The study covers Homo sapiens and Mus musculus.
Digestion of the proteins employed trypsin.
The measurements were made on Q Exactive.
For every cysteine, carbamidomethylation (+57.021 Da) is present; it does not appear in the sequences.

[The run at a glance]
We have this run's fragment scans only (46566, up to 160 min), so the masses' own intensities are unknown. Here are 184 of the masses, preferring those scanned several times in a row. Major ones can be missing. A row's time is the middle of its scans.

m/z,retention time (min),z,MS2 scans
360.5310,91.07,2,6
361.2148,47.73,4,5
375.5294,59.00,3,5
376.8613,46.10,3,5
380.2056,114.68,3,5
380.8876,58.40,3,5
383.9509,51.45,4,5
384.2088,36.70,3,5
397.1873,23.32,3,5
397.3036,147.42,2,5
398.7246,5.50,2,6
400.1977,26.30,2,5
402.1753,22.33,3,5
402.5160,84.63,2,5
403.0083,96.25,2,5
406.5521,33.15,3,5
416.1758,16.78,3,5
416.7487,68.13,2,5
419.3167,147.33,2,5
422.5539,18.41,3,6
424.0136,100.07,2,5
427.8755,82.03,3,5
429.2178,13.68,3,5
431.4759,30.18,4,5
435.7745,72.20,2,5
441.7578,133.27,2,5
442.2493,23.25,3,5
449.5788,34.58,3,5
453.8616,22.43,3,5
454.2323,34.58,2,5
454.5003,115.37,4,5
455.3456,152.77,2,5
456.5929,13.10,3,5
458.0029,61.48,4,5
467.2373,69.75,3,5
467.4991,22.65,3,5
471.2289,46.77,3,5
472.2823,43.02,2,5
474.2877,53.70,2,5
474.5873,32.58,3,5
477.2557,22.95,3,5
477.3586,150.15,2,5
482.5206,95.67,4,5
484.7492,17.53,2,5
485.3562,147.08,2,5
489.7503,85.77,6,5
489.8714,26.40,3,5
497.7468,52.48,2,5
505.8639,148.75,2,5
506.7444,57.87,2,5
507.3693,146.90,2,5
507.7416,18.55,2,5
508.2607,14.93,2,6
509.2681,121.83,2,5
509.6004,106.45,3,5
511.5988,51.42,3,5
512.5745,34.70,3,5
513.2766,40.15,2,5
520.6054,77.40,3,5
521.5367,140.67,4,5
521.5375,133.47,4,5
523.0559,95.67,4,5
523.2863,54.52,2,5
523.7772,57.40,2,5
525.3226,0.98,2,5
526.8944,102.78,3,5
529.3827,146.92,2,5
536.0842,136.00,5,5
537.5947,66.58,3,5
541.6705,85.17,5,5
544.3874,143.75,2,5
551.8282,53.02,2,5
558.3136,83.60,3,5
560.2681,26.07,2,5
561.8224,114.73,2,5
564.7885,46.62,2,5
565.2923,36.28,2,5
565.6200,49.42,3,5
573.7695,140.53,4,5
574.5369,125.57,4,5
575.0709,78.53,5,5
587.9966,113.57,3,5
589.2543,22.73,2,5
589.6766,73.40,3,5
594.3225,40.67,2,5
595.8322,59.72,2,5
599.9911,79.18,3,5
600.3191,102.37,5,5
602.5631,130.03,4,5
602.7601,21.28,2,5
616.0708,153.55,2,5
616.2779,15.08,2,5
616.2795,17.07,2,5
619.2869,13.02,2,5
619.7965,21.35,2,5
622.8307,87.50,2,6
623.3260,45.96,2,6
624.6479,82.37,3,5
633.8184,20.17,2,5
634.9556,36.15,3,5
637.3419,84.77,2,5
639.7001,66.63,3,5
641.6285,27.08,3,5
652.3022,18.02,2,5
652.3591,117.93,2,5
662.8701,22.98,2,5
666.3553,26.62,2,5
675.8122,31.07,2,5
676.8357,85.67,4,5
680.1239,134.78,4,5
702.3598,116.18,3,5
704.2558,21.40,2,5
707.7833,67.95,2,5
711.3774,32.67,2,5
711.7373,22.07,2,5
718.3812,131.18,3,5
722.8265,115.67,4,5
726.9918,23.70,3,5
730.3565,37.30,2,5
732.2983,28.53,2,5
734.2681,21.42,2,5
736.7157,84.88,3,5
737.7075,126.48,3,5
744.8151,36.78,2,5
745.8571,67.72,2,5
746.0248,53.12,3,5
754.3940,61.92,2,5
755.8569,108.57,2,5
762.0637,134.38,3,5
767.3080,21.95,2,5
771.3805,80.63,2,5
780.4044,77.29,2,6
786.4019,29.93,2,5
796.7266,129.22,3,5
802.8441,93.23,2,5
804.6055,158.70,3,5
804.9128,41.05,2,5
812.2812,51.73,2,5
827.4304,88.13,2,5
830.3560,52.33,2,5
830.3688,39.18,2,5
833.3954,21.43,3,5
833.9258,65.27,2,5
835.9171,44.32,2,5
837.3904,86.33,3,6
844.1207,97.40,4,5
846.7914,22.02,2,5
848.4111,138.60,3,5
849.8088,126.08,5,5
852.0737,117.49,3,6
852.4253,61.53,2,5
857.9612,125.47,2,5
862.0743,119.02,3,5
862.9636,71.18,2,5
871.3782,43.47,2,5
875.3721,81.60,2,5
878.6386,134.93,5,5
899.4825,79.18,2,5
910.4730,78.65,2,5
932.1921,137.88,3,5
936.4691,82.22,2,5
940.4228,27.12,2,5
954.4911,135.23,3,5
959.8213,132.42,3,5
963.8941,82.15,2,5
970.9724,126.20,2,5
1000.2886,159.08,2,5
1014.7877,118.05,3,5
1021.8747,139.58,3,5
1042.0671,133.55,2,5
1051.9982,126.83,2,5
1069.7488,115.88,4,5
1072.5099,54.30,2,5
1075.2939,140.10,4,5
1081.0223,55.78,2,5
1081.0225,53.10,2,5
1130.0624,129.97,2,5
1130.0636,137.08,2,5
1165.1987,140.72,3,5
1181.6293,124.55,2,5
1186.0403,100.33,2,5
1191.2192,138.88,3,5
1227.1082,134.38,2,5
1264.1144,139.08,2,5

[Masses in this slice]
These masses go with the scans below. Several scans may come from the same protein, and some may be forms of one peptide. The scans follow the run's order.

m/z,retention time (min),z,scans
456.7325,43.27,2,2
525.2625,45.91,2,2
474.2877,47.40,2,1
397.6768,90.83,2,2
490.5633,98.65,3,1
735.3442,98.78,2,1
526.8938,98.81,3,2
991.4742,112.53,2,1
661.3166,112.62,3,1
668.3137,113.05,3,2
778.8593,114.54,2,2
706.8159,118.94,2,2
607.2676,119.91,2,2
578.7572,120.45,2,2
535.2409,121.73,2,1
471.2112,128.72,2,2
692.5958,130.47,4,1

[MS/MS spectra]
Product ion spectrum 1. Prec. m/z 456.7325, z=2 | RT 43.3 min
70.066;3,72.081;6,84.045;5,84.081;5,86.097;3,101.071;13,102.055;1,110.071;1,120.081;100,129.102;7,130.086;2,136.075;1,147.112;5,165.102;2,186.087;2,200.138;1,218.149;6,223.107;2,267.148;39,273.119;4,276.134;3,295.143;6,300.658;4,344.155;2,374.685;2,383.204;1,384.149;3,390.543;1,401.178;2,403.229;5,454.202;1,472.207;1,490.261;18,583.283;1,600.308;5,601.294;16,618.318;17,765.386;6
Rank 1: FFQSGQAK (confidence 0.99)
From: Clustered mitochondria protein homolog (Cluh, Q5SW19, Mus musculus)
Fragment ions: 120.081 = imm(F) | 267.148 = a2 | 490.261 = y5 | 618.318 = y6 | 601.294 = y6-NH3 | 101.071 = imm(Q) | 129.102 = y1-H2O | 218.149 = y2 | 765.386 = y7 | 295.143 = b2 | 147.112 = y1 | 600.308 = y6-H2O | 84.081 = imm(K-NH3) | 403.229 = y4 | 84.045 = imm(Q-NH3) | 273.119 = internal QSG | 300.658 = y6-H2O²⁺ | 276.134 = internal FQ | 130.086 = y1-NH3 | 374.685 = y7-NH3²⁺ | 344.155 = internal SGQA | 186.087 = internal GQ | 401.178 = internal QSGQ | 200.138 = y2-H2O

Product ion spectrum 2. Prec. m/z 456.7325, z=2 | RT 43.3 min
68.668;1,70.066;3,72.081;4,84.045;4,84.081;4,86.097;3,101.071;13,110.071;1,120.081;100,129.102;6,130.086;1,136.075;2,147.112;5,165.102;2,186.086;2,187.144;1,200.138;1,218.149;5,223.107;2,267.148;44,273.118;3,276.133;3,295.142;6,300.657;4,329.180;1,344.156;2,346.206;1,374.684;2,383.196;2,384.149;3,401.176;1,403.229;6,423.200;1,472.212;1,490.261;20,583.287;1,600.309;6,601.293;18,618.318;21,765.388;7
The same precursor as scan 1 and at about the same time. Recurring here: scan 1's b2, y1, y2, y4, y5, y6 and y7.
Rank 1: FFQSGQAK (confidence 0.99)
From: Clustered mitochondria protein homolog (Cluh, Q5SW19, Mus musculus)
Fragment ions: 120.081 = imm(F) | 267.148 = a2 | 618.318 = y6 | 490.261 = y5 | 601.293 = y6-NH3 | 101.071 = imm(Q) | 765.388 = y7 | 129.102 = y1-H2O | 600.309 = y6-H2O | 295.142 = b2 | 403.229 = y4 | 218.149 = y2 | 147.112 = y1 | 84.045 = imm(Q-NH3) | 84.081 = imm(K-NH3) | 300.657 = y6-H2O²⁺ | 273.118 = internal QSG | 276.133 = internal FQ | 186.086 = internal GQ | 374.684 = y7-NH3²⁺ | 344.156 = internal SGQA | 383.196 = y7²⁺ | 200.138 = y2-H2O | 130.086 = y1-NH3 | 401.176 = internal QSGQ | 423.200 = b3 | 346.206 = y3 | 329.180 = y3-NH3

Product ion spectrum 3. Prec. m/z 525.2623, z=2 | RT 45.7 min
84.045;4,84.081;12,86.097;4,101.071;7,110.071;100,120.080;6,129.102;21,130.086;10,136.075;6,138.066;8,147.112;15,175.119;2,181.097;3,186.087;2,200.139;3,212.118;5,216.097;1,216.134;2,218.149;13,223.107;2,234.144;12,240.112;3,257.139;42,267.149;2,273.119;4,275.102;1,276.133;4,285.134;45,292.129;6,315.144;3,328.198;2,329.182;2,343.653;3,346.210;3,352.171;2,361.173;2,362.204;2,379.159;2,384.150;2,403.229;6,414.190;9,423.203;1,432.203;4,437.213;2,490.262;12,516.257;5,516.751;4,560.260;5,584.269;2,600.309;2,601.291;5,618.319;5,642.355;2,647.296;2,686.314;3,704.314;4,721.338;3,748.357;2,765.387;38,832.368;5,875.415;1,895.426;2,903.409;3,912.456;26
Compared with scan 1, the neutral mass is about 137.06 Da heavier. The peaks in common include that scan's y1, y2, y4, y5, y6 and y7. Moved by the same mass: scan 1's b2 to 432.203 (b3 here).
Rank 1: HFFQSGQAK (confidence 0.99)
From: Clustered mitochondria protein homolog (Cluh, Q5SW19, Mus musculus)
Fragment ions: 110.071 = imm(H) | 285.134 = b2 | 257.139 = a2 | 765.387 = y7 | 912.456 = y8 | 129.102 = y1-H2O | 147.112 = y1 | 218.149 = y2 | 84.081 = imm(K-NH3) | 490.262 = y5 | 130.086 = y1-NH3 | 414.190 = b3-H2O | 101.071 = imm(Q) | 403.229 = y4 | 120.080 = imm(F) | 516.257 = precursor-H2O²⁺ | 618.319 = y6 | 832.368 = b7 | 601.291 = y6-NH3 | 560.260 = b4 | 84.045 = imm(Q-NH3) | 704.314 = b6 | 432.203 = b3 | 276.133 = internal FQ | 516.751 = precursor-NH3²⁺ | 273.119 = internal QSG | 343.653 = b6-H2O²⁺ | 903.409 = b8 | 346.210 = y3 | 200.139 = y2-H2O | 315.144 = b5-H2O²⁺ | 748.357 = y7-NH3 | 329.182 = y3-NH3 | 647.296 = b5 | 895.426 = y8-NH3 | 186.087 = internal GQ | 600.309 = y6-H2O | 328.198 = y3-H2O | 875.415 = a8 | 423.203 = internal FFQ | 216.097 = internal QS

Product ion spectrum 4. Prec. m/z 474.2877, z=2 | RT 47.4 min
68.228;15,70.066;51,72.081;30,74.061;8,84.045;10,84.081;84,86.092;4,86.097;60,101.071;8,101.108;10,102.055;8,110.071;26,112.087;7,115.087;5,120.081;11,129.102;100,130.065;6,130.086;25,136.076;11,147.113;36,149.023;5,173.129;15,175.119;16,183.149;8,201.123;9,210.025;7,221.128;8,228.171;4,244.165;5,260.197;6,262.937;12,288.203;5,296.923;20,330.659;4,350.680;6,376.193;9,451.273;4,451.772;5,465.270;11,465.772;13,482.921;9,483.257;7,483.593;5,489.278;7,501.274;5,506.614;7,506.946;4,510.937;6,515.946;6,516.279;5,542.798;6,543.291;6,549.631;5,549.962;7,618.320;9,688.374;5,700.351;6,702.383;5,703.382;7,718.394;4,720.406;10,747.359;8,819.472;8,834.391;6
Rank 1: KVQQGFLK (confidence 0.95)
From: Clustered mitochondria protein homolog (Cluh, Q5SW19, Mus musculus)
Fragment ions: 129.102 = y1-H2O | 84.081 = imm(K-NH3) | 86.097 = imm(L/I) | 147.113 = y1 | 72.081 = imm(V) | 130.086 = y1-NH3 | 465.772 = precursor-NH3²⁺ | 120.081 = imm(F) | 101.108 = a1 | 84.045 = imm(Q-NH3) | 720.406 = y6 | 819.472 = y7 | 101.071 = imm(Q) | 703.382 = y6-NH3 | 260.197 = y2 | 688.374 = b6 | 228.171 = b2

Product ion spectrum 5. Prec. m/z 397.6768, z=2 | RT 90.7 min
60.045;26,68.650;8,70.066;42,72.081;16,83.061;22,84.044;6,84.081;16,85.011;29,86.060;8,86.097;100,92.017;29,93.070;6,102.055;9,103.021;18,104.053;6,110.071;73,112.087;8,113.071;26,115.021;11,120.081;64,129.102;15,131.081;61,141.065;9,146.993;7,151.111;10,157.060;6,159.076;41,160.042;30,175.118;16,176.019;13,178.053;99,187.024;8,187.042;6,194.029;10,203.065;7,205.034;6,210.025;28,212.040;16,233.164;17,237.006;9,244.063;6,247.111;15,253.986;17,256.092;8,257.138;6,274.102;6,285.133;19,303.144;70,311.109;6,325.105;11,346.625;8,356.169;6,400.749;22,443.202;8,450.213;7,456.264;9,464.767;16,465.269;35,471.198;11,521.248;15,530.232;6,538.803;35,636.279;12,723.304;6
Rank 1: ASDAFHF (confidence 0.98)
From: Clustered mitochondria protein homolog (Cluh, Q5SW19, Mus musculus)
Fragment ions: 110.071 = imm(H) | 303.144 = y2 | 120.081 = imm(F) | 131.081 = a2 | 159.076 = b2 | 60.045 = imm(S) | 285.133 = y2-H2O | 521.248 = y4 | 636.279 = y5 | 471.198 = internal DAFH | 141.065 = b2-H2O | 256.092 = b3-H2O | 450.213 = y3 | 356.169 = internal AFH | 274.102 = b3 | 723.304 = y6

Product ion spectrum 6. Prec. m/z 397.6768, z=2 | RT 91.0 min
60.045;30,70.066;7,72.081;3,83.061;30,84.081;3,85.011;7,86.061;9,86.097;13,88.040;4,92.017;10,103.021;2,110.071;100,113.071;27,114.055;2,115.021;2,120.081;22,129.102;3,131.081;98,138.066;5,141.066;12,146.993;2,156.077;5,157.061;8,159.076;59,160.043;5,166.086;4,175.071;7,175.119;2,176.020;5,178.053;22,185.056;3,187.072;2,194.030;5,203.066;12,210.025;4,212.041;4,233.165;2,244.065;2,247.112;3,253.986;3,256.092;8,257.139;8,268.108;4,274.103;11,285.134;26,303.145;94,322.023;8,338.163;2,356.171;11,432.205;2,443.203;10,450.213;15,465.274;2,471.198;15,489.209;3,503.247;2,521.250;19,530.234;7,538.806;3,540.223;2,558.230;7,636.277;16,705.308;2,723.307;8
Same precursor as scan 5 and at about the same time. The peaks in common include scan 5's b2, b3, y2, y3, y4, y5 and y6.
Rank 1: ASDAFHF (confidence 0.99)
From: Clustered mitochondria protein homolog (Cluh, Q5SW19, Mus musculus)
Fragment ions: 110.071 = imm(H) | 131.081 = a2 | 303.145 = y2 | 159.076 = b2 | 60.045 = imm(S) | 285.134 = y2-H2O | 120.081 = imm(F) | 521.250 = y4 | 636.277 = y5 | 450.213 = y3 | 471.198 = internal DAFH | 203.066 = internal SD | 141.066 = b2-H2O | 356.171 = internal AFH | 274.103 = b3 | 723.307 = y6 | 256.092 = b3-H2O | 175.071 = internal SD-CO | 166.086 = y1 | 88.040 = imm(D) | 185.056 = internal SD-H2O | 432.205 = y3-H2O | 187.072 = internal DA

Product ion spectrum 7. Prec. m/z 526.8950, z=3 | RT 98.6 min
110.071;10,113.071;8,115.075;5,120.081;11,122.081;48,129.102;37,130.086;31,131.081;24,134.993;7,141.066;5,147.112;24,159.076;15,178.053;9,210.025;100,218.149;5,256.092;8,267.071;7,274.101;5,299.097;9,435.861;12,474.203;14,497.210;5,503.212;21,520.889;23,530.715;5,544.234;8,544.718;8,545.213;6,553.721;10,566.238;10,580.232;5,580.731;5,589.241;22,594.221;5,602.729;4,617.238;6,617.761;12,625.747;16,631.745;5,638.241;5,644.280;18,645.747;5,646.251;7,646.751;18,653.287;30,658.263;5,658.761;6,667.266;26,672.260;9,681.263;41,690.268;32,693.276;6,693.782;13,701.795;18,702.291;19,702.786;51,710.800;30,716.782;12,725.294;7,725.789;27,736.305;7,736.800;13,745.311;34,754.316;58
Rank 1: unassigned

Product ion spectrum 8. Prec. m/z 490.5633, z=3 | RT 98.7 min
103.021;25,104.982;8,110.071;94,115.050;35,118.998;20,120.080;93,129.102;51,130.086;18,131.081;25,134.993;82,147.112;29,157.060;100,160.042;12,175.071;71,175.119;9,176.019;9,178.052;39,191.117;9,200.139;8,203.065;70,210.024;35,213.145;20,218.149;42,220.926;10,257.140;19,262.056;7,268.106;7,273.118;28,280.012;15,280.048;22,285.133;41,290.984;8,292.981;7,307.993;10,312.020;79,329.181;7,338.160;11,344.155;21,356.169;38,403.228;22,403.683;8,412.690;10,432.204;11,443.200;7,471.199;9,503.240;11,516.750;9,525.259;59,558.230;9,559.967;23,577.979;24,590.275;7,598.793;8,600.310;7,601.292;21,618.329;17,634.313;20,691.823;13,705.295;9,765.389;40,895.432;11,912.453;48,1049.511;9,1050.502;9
Relative to scan 3, the neutral mass is about 420.16 Da heavier. Recurring here: scan 3's y1, y2, y4, y7 and y8. Moved by the same mass: scan 3's b2 to 705.295 (b6 here).
Rank 1: SDAFHFFQSGQAK (confidence 0.99)
From: Clustered mitochondria protein homolog (Cluh, Q5SW19, Mus musculus)
Fragment ions: 110.071 = imm(H) | 120.080 = imm(F) | 175.071 = a2 | 203.065 = b2 | 525.259 = y9²⁺ | 129.102 = y1-H2O | 912.453 = y8 | 218.149 = y2 | 285.133 = internal FH | 765.389 = y7 | 356.169 = internal AFH | 147.112 = y1 | 273.118 = internal QSG | 403.228 = y4 | 344.155 = internal SGQA | 601.292 = y6-NH3 | 634.313 = y11²⁺ | 257.140 = internal FH-CO | 130.086 = y1-NH3 | 691.823 = y12²⁺ | 503.240 = internal AFHF | 432.204 = internal FHF | 895.432 = y8-NH3 | 1049.511 = y9 | 471.199 = internal DAFH | 558.230 = b5 | 516.750 = y9-NH3²⁺ | 705.295 = b6 | 200.139 = y2-H2O | 598.793 = y10²⁺ | 329.181 = y3-NH3 | 600.310 = y6-H2O | 590.275 = y10-NH3²⁺

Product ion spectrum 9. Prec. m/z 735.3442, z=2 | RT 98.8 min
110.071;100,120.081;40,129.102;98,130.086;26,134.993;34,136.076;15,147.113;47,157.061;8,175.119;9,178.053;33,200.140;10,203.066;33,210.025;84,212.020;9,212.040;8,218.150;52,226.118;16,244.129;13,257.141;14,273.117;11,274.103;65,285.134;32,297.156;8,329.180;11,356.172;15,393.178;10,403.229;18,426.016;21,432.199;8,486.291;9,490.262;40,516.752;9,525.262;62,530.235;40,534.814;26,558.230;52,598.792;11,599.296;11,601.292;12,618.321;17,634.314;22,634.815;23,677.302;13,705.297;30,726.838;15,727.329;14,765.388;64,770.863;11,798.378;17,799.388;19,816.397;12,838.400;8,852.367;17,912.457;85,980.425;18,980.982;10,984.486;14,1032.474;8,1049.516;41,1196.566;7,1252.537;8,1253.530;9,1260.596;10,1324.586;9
Same neutral mass as scan 8, at another charge and at about the same time. Recurring here: that scan's y2, y4, y7, y8, y9, y9²⁺, y10²⁺ and y11²⁺.
Rank 1: SDAFHFFQSGQAK (confidence 0.99)
From: Clustered mitochondria protein homolog (Cluh, Q5SW19, Mus musculus)
Fragment ions: 110.071 = imm(H) | 129.102 = y1-H2O | 912.457 = y8 | 274.103 = b3 | 765.388 = y7 | 525.262 = y9²⁺ | 558.230 = b5 | 218.150 = y2 | 147.113 = y1 | 1049.516 = y9 | 120.081 = imm(F) | 530.235 = a5 | 490.262 = y5 | 203.066 = b2 | 285.134 = internal FH | 705.297 = b6 | 130.086 = y1-NH3 | 634.815 = y11²⁺ M+1 | 634.314 = y11²⁺ | 403.229 = y4 | 980.425 = b8 | 852.367 = b7 | 618.321 = y6 | 356.172 = internal AFH | 257.141 = internal FH-CO | 677.302 = a6 | 601.292 = y6-NH3 | 599.296 = y10²⁺ M+1 | 329.180 = y3-NH3 | 598.792 = y10²⁺ | 273.117 = internal QSG | 200.140 = y2-H2O | 1253.530 = b11 M+1 | 516.752 = y9-NH3²⁺ | 1252.537 = b11 | 432.199 = internal FHF

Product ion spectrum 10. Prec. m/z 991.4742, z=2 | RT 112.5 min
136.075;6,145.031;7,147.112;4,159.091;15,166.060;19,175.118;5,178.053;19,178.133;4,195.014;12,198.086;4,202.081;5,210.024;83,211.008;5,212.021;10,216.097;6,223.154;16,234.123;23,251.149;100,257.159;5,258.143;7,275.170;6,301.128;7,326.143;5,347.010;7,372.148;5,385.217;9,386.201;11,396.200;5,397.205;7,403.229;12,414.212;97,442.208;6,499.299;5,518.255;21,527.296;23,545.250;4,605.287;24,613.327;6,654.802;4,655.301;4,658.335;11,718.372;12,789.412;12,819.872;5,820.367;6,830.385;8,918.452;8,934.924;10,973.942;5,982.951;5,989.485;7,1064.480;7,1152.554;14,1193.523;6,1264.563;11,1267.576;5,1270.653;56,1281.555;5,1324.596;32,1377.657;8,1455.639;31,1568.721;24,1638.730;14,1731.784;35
Rank 1: LHYIMGDYAEALSN[Deamidated]QQK (confidence 0.99)
From: Clustered mitochondria protein homolog (Cluh, Q5SW19, Mus musculus)
Fragment ions: 251.149 = b2 | 414.212 = b3 | 1731.784 = y15 | 1324.596 = y12 | 1455.639 = y13 | 605.287 = y5 | 1568.721 = y14 | 527.296 = b4 | 518.255 = y4 | 223.154 = a2 | 1152.554 = y10 | 718.372 = y6 | 403.229 = y3 | 789.412 = y7 | 386.201 = y3-NH3 | 658.335 = b5 | 1264.563 = b11 | 934.924 = y16²⁺ | 385.217 = y3-H2O | 918.452 = y8 | 830.385 = b7 | 1377.657 = b12 | 989.485 = y9 | 301.128 = internal HY | 258.143 = y2-NH3 | 1064.480 = b9 | 275.170 = y2 | 1193.523 = b10 | 136.075 = imm(Y) | 396.200 = b3-H2O | 499.299 = a4 | 257.159 = y2-H2O | 1267.576 = y11 | 982.951 = precursor-NH3²⁺ | 372.148 = internal N[Deamidated]QQ | 545.250 = internal HYIM | 147.112 = y1

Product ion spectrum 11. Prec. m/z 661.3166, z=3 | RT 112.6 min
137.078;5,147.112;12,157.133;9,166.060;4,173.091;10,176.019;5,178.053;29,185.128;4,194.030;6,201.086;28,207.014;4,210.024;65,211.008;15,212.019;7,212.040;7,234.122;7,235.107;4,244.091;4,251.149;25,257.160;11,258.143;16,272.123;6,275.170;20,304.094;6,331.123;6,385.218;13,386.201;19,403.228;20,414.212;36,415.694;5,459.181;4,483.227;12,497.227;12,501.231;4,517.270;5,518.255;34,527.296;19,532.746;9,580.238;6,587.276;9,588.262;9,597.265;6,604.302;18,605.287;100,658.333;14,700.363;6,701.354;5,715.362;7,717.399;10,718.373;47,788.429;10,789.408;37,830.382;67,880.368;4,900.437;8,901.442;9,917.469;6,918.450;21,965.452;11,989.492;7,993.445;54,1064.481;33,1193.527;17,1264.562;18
Same neutral mass as scan 10, in a different charge state and at about the same time. The peaks in common include that scan's y2, y3, y4, y5, y6, y7, y8 and y9.
Rank 1: LHYIMGDYAEALSN[Deamidated]QQK (confidence 0.98)
From: Clustered mitochondria protein homolog (Cluh, Q5SW19, Mus musculus)
Fragment ions: 605.287 = y5 | 830.382 = b7 | 993.445 = b8 | 718.373 = y6 | 789.408 = y7 | 414.212 = b3 | 518.255 = y4 | 1064.481 = b9 | 201.086 = internal AE | 251.149 = b2 | 918.450 = y8 | 403.228 = y3 | 275.170 = y2 | 386.201 = y3-NH3 | 527.296 = b4 | 1264.562 = b11 | 1193.527 = b10 | 258.143 = y2-NH3 | 658.333 = b5 | 385.218 = y3-H2O | 497.227 = b8²⁺ | 147.112 = y1 | 257.160 = y2-H2O | 965.452 = a8 | 173.091 = internal AE-CO | 588.262 = y5-NH3 | 532.746 = b9²⁺ | 587.276 = y5-H2O | 157.133 = internal AL-CO | 901.442 = y8-H2O M+1 | 900.437 = y8-H2O | 989.492 = y9 | 715.362 = b6 | 597.265 = b10²⁺ | 331.123 = internal SN[Deamidated]Q | 700.363 = y6-H2O | 272.123 = internal AEA | 304.094 = internal MGD | 415.694 = b7²⁺ | 185.128 = internal AL | 459.181 = internal SN[Deamidated]QQ | 501.231 = y4-NH3 | 244.091 = internal N[Deamidated]Q | 235.107 = internal YA

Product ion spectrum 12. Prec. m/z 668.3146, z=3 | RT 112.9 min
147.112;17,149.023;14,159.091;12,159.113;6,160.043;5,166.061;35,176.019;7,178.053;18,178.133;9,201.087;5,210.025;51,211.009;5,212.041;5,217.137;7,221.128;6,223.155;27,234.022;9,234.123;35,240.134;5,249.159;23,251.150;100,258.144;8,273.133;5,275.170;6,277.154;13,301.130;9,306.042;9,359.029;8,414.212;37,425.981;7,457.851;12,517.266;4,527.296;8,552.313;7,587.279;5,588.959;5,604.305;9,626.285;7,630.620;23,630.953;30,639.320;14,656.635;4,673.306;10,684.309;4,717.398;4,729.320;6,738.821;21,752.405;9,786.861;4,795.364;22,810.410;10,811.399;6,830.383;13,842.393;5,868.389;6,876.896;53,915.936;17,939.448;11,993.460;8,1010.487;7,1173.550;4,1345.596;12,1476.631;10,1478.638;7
Relative to scan 10, the neutral mass is about 20.99 Da heavier. Recurring here: that scan's b2, b3, b4, b7, y1 and y2. Shifted by that mass: that scan's y8 to 939.448, y9 to 1010.487, y10 to 1173.550, y12 to 1345.596, y13 to 1476.631.
Rank 1: LHYIMGDYAEALSNQQK with a sodium ion in place of a proton (+21.982 Da) (unlocalised) (confidence 0.90)
From: Clustered mitochondria protein homolog (Cluh, Q5SW19, Mus musculus)
Fragment ions: 251.150 = b2 | 876.896 = y15²⁺ | 414.212 = b3 | 630.953 = y16³⁺ M+1 | 223.155 = a2 | 249.159 = internal YI-CO | 630.620 = y16³⁺ | 795.364 = y14²⁺ | 738.821 = y13²⁺ | 147.112 = y1 | 277.154 = internal YI | 830.383 = b7 | 1345.596 = y12 | 939.448 = y8 | 673.306 = y12²⁺ | 1476.631 = y13 | 301.130 = internal HY | 604.305 = y5 | 258.144 = y2-NH3 | 527.296 = b4 | 1010.487 = y9 | 868.389 = y15-NH3²⁺ | 275.170 = y2 | 587.279 = y10²⁺ | 273.133 = internal HY-CO | 1173.550 = y10 | 517.266 = y4

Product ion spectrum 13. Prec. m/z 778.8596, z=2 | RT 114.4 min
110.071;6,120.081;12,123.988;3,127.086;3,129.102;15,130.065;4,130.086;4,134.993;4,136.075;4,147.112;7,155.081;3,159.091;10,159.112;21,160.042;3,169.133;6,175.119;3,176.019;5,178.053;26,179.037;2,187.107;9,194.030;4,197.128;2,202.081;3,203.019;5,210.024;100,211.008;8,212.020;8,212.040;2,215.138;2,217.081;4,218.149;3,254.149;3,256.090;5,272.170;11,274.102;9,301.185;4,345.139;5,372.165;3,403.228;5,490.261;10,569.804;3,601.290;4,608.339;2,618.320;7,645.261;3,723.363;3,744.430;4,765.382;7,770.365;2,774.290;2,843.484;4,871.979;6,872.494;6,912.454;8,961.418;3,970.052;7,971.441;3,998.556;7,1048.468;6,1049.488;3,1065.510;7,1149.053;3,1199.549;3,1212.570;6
Relative to scan 9, this peptide measures about 87.03 Da heavier. Recurring here: that scan's y1, y2, y4, y5, y6, y7 and y8. Moved by the same mass: that scan's b5 to 645.261 (b6 here).
Rank 1: ASDAFH[Oxidation]FFQSGQAK (confidence 0.90)
From: Clustered mitochondria protein homolog (Cluh, Q5SW19, Mus musculus)
Fragment ions: 129.102 = y1-H2O | 120.081 = imm(F) | 490.261 = y5 | 274.102 = b3 | 912.454 = y8 | 147.112 = y1 | 1065.510 = y9 | 618.320 = y6 | 765.382 = y7 | 110.071 = imm(H) | 1212.570 = y10 | 256.090 = b3-H2O | 403.228 = y4 | 345.139 = b4 | 130.086 = y1-NH3 | 601.290 = y6-NH3 | 218.149 = y2 | 372.165 = internal AFH[Oxidation] | 645.261 = b6

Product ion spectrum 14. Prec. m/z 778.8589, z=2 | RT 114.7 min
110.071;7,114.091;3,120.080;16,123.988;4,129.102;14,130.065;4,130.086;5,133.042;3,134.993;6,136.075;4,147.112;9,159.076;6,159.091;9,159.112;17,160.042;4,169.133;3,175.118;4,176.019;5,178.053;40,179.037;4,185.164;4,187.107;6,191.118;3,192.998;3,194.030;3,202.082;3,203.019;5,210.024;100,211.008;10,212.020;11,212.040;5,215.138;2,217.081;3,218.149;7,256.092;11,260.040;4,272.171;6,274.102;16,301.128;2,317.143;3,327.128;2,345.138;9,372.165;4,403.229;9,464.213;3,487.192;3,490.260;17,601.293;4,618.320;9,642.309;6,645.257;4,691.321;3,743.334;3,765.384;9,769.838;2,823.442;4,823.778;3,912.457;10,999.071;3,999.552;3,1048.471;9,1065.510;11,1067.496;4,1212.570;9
The same precursor as scan 13 and at about the same time. Shared peaks include scan 13's y2, y4, y5, y6, y7, y8, y9 and y10.
Rank 1: ASDAFH[Oxidation]FFQSGQAK (confidence 0.90)
From: Clustered mitochondria protein homolog (Cluh, Q5SW19, Mus musculus)
Fragment ions: 490.260 = y5 | 120.080 = imm(F) | 274.102 = b3 | 129.102 = y1-H2O | 256.092 = b3-H2O | 1065.510 = y9 | 912.457 = y8 | 345.138 = b4 | 1048.471 = y9-NH3 | 765.384 = y7 | 403.229 = y4 | 618.320 = y6 | 1212.570 = y10 | 147.112 = y1 | 218.149 = y2 | 110.071 = imm(H) | 642.309 = y11²⁺ | 159.076 = b2 | 130.086 = y1-NH3 | 372.165 = internal AFH[Oxidation] | 601.293 = y6-NH3 | 645.257 = b6 | 317.143 = a4 | 487.192 = internal DAFH[Oxidation] | 743.334 = y13²⁺ | 327.128 = b4-H2O

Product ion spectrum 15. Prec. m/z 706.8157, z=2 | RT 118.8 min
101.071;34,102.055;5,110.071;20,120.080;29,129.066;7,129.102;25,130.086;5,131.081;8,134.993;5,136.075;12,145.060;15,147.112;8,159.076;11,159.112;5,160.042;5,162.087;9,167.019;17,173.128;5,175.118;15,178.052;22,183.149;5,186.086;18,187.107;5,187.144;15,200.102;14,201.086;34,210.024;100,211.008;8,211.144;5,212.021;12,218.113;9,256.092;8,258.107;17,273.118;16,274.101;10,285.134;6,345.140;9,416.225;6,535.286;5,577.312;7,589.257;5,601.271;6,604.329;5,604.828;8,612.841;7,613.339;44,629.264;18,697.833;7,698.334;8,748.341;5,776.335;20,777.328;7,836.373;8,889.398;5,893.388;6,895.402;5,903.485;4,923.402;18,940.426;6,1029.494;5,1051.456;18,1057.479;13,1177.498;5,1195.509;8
Against scan 14, the neutral mass is about 144.09 Da lighter. Recurring here: scan 14's b2, b3 and b4.
Rank 1: ASDAFHFFQSGQA (confidence 0.99)
From: Clustered mitochondria protein homolog (Cluh, Q5SW19, Mus musculus)
Fragment ions: 101.071 = imm(Q) | 201.086 = y2-NH3 | 120.080 = imm(F) | 110.071 = imm(H) | 776.335 = b7 | 629.264 = b6 | 1051.456 = b9 | 923.402 = b8 | 258.107 = y3-NH3 | 273.118 = internal QSG | 200.102 = y2-H2O | 159.076 = b2 | 274.101 = b3 | 218.113 = y2 | 345.140 = b4 | 131.081 = a2 | 256.092 = b3-H2O | 1195.509 = b11 | 601.271 = a6 | 895.402 = a8 | 748.341 = a7 | 1177.498 = b11-H2O | 589.257 = b11-H2O²⁺

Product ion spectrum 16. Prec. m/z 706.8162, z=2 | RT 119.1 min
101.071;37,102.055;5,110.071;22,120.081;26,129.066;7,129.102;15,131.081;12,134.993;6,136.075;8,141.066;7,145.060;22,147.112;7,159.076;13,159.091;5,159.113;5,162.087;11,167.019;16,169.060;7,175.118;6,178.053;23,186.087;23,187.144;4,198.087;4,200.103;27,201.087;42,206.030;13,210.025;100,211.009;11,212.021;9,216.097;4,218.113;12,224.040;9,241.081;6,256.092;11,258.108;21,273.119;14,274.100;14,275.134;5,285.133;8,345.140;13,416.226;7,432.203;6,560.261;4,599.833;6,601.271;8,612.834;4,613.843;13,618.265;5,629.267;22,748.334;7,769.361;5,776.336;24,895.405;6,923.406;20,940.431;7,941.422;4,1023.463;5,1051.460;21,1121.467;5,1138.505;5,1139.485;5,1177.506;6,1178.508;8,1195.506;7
Same precursor as scan 15 and at about the same time. The peaks in common include scan 15's b3, b4, b6, b7, b8, b9, b11 and y2.
Rank 1: ASDAFHFFQSGQA (confidence 0.99)
From: Clustered mitochondria protein homolog (Cluh, Q5SW19, Mus musculus)
Fragment ions: 201.087 = y2-NH3 | 101.071 = imm(Q) | 200.103 = y2-H2O | 120.081 = imm(F) | 776.336 = b7 | 110.071 = imm(H) | 629.267 = b6 | 1051.460 = b9 | 258.108 = y3-NH3 | 923.406 = b8 | 273.119 = internal QSG | 274.100 = b3 | 345.140 = b4 | 159.076 = b2 | 131.081 = a2 | 218.113 = y2 | 256.092 = b3-H2O | 1178.508 = b11-H2O M+1 | 601.271 = a6 | 141.066 = b2-H2O | 748.334 = a7 | 1195.506 = b11 | 1177.506 = b11-H2O | 895.405 = a8 | 432.203 = internal FHF | 1121.467 = b10-NH3 | 275.134 = y3 | 1023.463 = a9 | 560.261 = internal HFFQ

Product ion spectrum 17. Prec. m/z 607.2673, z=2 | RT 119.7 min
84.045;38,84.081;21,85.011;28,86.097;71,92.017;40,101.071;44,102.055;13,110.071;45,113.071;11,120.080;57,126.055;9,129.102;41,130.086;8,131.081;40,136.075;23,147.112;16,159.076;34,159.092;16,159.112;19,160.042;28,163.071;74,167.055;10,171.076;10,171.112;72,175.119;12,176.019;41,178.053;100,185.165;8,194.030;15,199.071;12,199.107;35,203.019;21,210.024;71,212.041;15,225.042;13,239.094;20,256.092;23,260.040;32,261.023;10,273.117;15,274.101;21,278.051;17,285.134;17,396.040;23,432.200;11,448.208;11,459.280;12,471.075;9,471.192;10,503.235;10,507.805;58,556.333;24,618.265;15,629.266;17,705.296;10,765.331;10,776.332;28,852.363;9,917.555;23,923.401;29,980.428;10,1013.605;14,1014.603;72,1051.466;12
Compared with scan 15, the neutral mass is about 199.10 Da lighter. Shared peaks include scan 15's b2, b3, b6, b7, b8 and b9.
Rank 1: ASDAFHFFQSG (confidence 0.99)
From: Clustered mitochondria protein homolog (Cluh, Q5SW19, Mus musculus)
Fragment ions: 163.071 = y2 | 120.080 = imm(F) | 110.071 = imm(H) | 101.071 = imm(Q) | 131.081 = a2 | 84.045 = imm(Q-NH3) | 159.076 = b2 | 923.401 = b8 | 776.332 = b7 | 256.092 = b3-H2O | 274.101 = b3 | 629.266 = b6 | 273.117 = y3-H2O | 1051.466 = b9 | 432.200 = internal FHF | 503.235 = internal AFHF | 705.296 = y6-NH3 | 852.363 = y7-NH3

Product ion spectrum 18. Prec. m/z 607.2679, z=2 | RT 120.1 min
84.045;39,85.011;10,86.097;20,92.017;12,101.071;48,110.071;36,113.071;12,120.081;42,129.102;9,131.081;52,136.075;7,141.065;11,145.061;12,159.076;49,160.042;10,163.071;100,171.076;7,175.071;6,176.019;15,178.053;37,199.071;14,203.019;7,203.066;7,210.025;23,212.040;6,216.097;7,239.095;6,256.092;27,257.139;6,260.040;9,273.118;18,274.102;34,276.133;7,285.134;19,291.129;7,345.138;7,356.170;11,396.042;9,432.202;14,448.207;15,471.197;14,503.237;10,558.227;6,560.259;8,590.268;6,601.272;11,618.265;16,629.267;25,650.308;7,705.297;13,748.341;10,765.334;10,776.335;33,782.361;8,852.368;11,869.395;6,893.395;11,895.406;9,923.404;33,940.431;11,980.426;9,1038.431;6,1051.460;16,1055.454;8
Same precursor as scan 17 and at about the same time. The peaks in common include that scan's b2, b3, b6, b7, b8, b9 and y2.
Rank 1: ASDAFHFFQSG (confidence 0.99)
From: Clustered mitochondria protein homolog (Cluh, Q5SW19, Mus musculus)
Fragment ions: 163.071 = y2 | 131.081 = a2 | 159.076 = b2 | 101.071 = imm(Q) | 120.081 = imm(F) | 84.045 = imm(Q-NH3) | 110.071 = imm(H) | 274.102 = b3 | 776.335 = b7 | 923.404 = b8 | 256.092 = b3-H2O | 629.267 = b6 | 285.134 = internal FH | 273.118 = y3-H2O | 1051.460 = b9 | 471.197 = internal DAFH | 432.202 = internal FHF | 705.297 = y6-NH3 | 145.061 = y2-H2O | 356.170 = internal AFH | 852.368 = y7-NH3 | 940.431 = y8 | 141.065 = b2-H2O | 601.272 = a6 | 503.237 = internal AFHF | 748.341 = a7 | 895.406 = a8 | 560.259 = internal HFFQ | 1055.454 = y9 | 216.097 = internal QS | 345.138 = b4 | 203.066 = internal SD | 291.129 = y3 | 276.133 = internal FQ | 175.071 = internal SD-CO | 869.395 = y7 | 257.139 = internal FH-CO | 1038.431 = y9-NH3

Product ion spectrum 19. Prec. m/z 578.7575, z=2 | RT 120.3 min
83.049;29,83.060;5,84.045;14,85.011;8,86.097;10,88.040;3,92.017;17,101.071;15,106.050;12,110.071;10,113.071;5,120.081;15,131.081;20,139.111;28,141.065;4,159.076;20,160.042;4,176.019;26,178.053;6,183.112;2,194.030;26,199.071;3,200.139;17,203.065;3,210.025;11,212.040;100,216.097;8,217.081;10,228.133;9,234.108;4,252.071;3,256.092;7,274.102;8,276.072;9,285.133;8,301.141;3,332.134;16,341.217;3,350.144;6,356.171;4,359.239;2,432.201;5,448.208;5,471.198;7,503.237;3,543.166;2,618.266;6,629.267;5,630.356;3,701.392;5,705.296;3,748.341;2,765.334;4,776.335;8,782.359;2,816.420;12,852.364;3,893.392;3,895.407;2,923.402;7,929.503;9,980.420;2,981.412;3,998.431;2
Against scan 17, the neutral mass is about 57.02 Da lighter. Recurring here: that scan's b2, b3, b6, b7 and b8. Moved by the same mass: that scan's y2 to 106.050 (y1 here).
Rank 1: ASDAFHFFQS (confidence 0.99)
From: Clustered mitochondria protein homolog (Cluh, Q5SW19, Mus musculus)
Fragment ions: 131.081 = a2 | 159.076 = b2 | 101.071 = imm(Q) | 120.081 = imm(F) | 84.045 = imm(Q-NH3) | 106.050 = y1 | 110.071 = imm(H) | 217.081 = y2-NH3 | 274.102 = b3 | 216.097 = y2-H2O | 776.335 = b7 | 256.092 = b3-H2O | 923.402 = b8 | 471.198 = internal DAFH | 629.267 = b6 | 432.201 = internal FHF | 234.108 = y2 | 356.171 = internal AFH | 141.065 = b2-H2O | 981.412 = y8-NH3 | 88.040 = y1-H2O | 503.237 = internal AFHF | 998.431 = y8 | 895.407 = a8 | 748.341 = a7 | 980.420 = y8-H2O

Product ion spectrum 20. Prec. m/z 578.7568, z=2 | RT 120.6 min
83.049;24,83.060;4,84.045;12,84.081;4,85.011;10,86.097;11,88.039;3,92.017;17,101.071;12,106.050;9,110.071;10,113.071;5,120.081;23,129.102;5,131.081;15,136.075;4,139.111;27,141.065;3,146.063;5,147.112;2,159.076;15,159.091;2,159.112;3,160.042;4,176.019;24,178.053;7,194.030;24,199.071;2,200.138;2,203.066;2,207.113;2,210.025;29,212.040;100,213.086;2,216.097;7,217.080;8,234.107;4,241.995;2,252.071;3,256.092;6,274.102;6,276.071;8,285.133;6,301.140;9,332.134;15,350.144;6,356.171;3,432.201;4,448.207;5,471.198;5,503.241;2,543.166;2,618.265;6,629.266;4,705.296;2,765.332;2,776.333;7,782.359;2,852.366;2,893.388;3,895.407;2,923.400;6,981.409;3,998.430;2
The same precursor as scan 19 and at about the same time. Shared peaks include scan 19's b2, b3, b6, b7, b8, y1, y2 and y8.
Rank 1: ASDAFHFFQS (confidence 0.99)
From: Clustered mitochondria protein homolog (Cluh, Q5SW19, Mus musculus)
Fragment ions: 120.081 = imm(F) | 159.076 = b2 | 131.081 = a2 | 84.045 = imm(Q-NH3) | 101.071 = imm(Q) | 110.071 = imm(H) | 106.050 = y1 | 217.080 = y2-NH3 | 216.097 = y2-H2O | 776.333 = b7 | 923.400 = b8 | 274.102 = b3 | 256.092 = b3-H2O | 471.198 = internal DAFH | 432.201 = internal FHF | 234.107 = y2 | 629.266 = b6 | 141.065 = b2-H2O | 981.409 = y8-NH3 | 356.171 = internal AFH | 88.039 = y1-H2O | 503.241 = internal AFHF | 998.430 = y8 | 895.407 = a8

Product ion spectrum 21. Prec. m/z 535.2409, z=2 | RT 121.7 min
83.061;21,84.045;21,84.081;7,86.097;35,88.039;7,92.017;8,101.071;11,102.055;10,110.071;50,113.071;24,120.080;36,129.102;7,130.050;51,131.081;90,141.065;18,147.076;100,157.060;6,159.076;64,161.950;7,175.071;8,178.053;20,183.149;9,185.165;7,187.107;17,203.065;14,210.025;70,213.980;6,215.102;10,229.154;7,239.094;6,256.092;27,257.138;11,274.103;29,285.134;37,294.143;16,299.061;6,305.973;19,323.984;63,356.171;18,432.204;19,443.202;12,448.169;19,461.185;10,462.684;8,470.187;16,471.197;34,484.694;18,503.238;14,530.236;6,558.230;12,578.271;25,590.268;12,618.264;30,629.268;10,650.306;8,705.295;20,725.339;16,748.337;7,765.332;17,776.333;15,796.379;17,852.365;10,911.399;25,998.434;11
Against scan 20, the neutral mass is about 87.03 Da lighter. Recurring here: scan 20's b2, b3, b6 and b7. Shifted by that mass: scan 20's y2 to 147.076 (y1 here), y8 to 911.399 (y7 here).
Rank 1: ASDAFHFFQ (confidence 0.99)
From: Clustered mitochondria protein homolog (Cluh, Q5SW19, Mus musculus)
Fragment ions: 147.076 = y1 | 131.081 = a2 | 159.076 = b2 | 130.050 = y1-NH3 | 110.071 = imm(H) | 285.134 = internal FH | 120.080 = imm(F) | 471.197 = internal DAFH | 274.103 = b3 | 256.092 = b3-H2O | 578.271 = y4 | 911.399 = y7 | 84.045 = imm(Q-NH3) | 432.204 = internal FHF | 356.171 = internal AFH | 141.065 = b2-H2O | 796.379 = y6 | 294.143 = y2 | 725.339 = y5 | 776.333 = b7 | 503.238 = internal AFHF | 203.065 = internal SD | 101.071 = imm(Q) | 998.434 = y8 | 257.138 = internal FH-CO | 629.268 = b6 | 175.071 = internal SD-CO | 88.039 = imm(D) | 748.337 = a7

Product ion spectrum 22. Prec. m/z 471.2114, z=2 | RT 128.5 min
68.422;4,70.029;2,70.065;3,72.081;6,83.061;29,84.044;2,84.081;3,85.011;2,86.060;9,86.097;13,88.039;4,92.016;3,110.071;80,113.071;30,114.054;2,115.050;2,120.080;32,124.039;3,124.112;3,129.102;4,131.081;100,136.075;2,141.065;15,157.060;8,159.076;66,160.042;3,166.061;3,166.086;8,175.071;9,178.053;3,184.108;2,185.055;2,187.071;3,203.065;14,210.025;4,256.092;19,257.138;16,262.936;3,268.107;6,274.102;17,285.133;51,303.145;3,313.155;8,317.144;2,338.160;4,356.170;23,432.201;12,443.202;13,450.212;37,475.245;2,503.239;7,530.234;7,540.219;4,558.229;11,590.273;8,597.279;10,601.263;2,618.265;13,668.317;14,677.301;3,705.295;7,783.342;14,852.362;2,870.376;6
Compared with scan 21, the neutral mass is about 128.06 Da lighter. Recurring here: scan 21's b2 and b3. Moved by the same mass: scan 21's y2 to 166.086 (y1 here), y4 to 450.212 (y3 here), y5 to 597.279 (y4 here), y6 to 668.317 (y5 here), y7 to 783.342 (y6 here).
Rank 1: ASDAFHFF (confidence 0.99)
From: Clustered mitochondria protein homolog (Cluh, Q5SW19, Mus musculus)
Fragment ions: 131.081 = a2 | 110.071 = imm(H) | 159.076 = b2 | 285.133 = internal FH | 450.212 = y3 | 120.080 = imm(F) | 356.170 = internal AFH | 256.092 = b3-H2O | 274.102 = b3 | 257.138 = internal FH-CO | 141.065 = b2-H2O | 783.342 = y6 | 203.065 = internal SD | 668.317 = y5 | 432.201 = y3-H2O | 597.279 = y4 | 175.071 = internal SD-CO | 313.155 = y2 | 166.086 = y1 | 503.239 = internal AFHF | 870.376 = y7 | 88.039 = imm(D) | 187.071 = internal DA | 185.055 = internal SD-H2O | 852.362 = y7-H2O

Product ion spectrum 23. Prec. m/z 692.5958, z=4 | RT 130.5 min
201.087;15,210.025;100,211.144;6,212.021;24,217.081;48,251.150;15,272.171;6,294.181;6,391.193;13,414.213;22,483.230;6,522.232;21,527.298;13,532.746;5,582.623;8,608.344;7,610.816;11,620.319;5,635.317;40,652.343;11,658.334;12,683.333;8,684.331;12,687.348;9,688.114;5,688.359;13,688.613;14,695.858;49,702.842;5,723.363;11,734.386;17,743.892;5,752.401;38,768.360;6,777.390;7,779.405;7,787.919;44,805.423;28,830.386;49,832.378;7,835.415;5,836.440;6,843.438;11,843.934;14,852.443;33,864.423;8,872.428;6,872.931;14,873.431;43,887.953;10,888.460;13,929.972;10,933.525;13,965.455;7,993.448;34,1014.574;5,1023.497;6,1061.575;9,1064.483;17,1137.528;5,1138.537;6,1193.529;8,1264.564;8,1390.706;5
Relative to scan 12, this peptide measures about 764.43 Da heavier. Recurring here: scan 12's b2, b3, b4 and b7.
Rank 1: LHYIMGDYAEALSNQQKAVLMSER (confidence 0.99)
From: Clustered mitochondria protein homolog (Cluh, Q5SW19, Mus musculus)
Fragment ions: 695.858 = y12²⁺ | 830.386 = b7 | 217.081 = internal SE | 787.919 = y14²⁺ | 635.317 = y5 | 752.401 = y13²⁺ | 993.448 = b8 | 852.443 = y15²⁺ | 805.423 = y7 | 414.213 = b3 | 522.232 = y4 | 734.386 = y6 | 1064.483 = b9 | 201.087 = internal AE | 251.150 = b2 | 843.934 = y15-NH3²⁺ | 888.460 = y16²⁺ M+1 | 933.525 = y8 | 391.193 = y3 | 527.298 = b4 | 658.334 = b5 | 652.343 = y11²⁺ | 843.438 = y15-H2O²⁺ | 887.953 = y16²⁺ | 1061.575 = y9 | 687.348 = y12-NH3²⁺ | 1193.529 = b10 | 1264.564 = b11 | 965.455 = a8 | 779.405 = y14-NH3²⁺ | 1390.706 = y12 | 743.892 = y13-NH3²⁺ | 532.746 = b9²⁺

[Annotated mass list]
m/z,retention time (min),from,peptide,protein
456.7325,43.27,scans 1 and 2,FFQSGQAK,Cluh
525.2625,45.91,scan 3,HFFQSGQAK,Cluh
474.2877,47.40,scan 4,KVQQGFLK,Cluh
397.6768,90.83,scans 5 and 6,ASDAFHF,Cluh
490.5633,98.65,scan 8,SDAFHFFQSGQAK,Cluh
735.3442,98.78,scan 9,SDAFHFFQSGQAK,Cluh
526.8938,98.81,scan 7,unassigned,-
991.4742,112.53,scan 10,LHYIMGDYAEALSN[Deamidated]QQK,Cluh
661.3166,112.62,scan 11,LHYIMGDYAEALSN[Deamidated]QQK,Cluh
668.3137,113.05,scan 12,LHYIMGDYAEALSNQQK + a sodium ion in place of a proton (+21.982 Da) (site open),Cluh
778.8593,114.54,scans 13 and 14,ASDAFH[Oxidation]FFQSGQAK,Cluh
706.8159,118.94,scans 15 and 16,ASDAFHFFQSGQA,Cluh
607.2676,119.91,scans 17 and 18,ASDAFHFFQSG,Cluh
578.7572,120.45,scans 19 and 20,ASDAFHFFQS,Cluh
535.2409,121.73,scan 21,ASDAFHFFQ,Cluh
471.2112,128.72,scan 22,ASDAFHFF,Cluh
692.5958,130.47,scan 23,LHYIMGDYAEALSNQQKAVLMSER,Cluh

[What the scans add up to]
- Scans 1, 2, 3, 4, 5, 6, 8, 9, 10, 11, 12, 13, 14, 15, 16, 17, 18, 19, 20, 21, 22 and 23: 13 peptides of Clustered mitochondria protein homolog (Cluh, Q5SW19, Mus musculus). These scans cover residues 977-997 and 1031-1054 of its 1315 residues.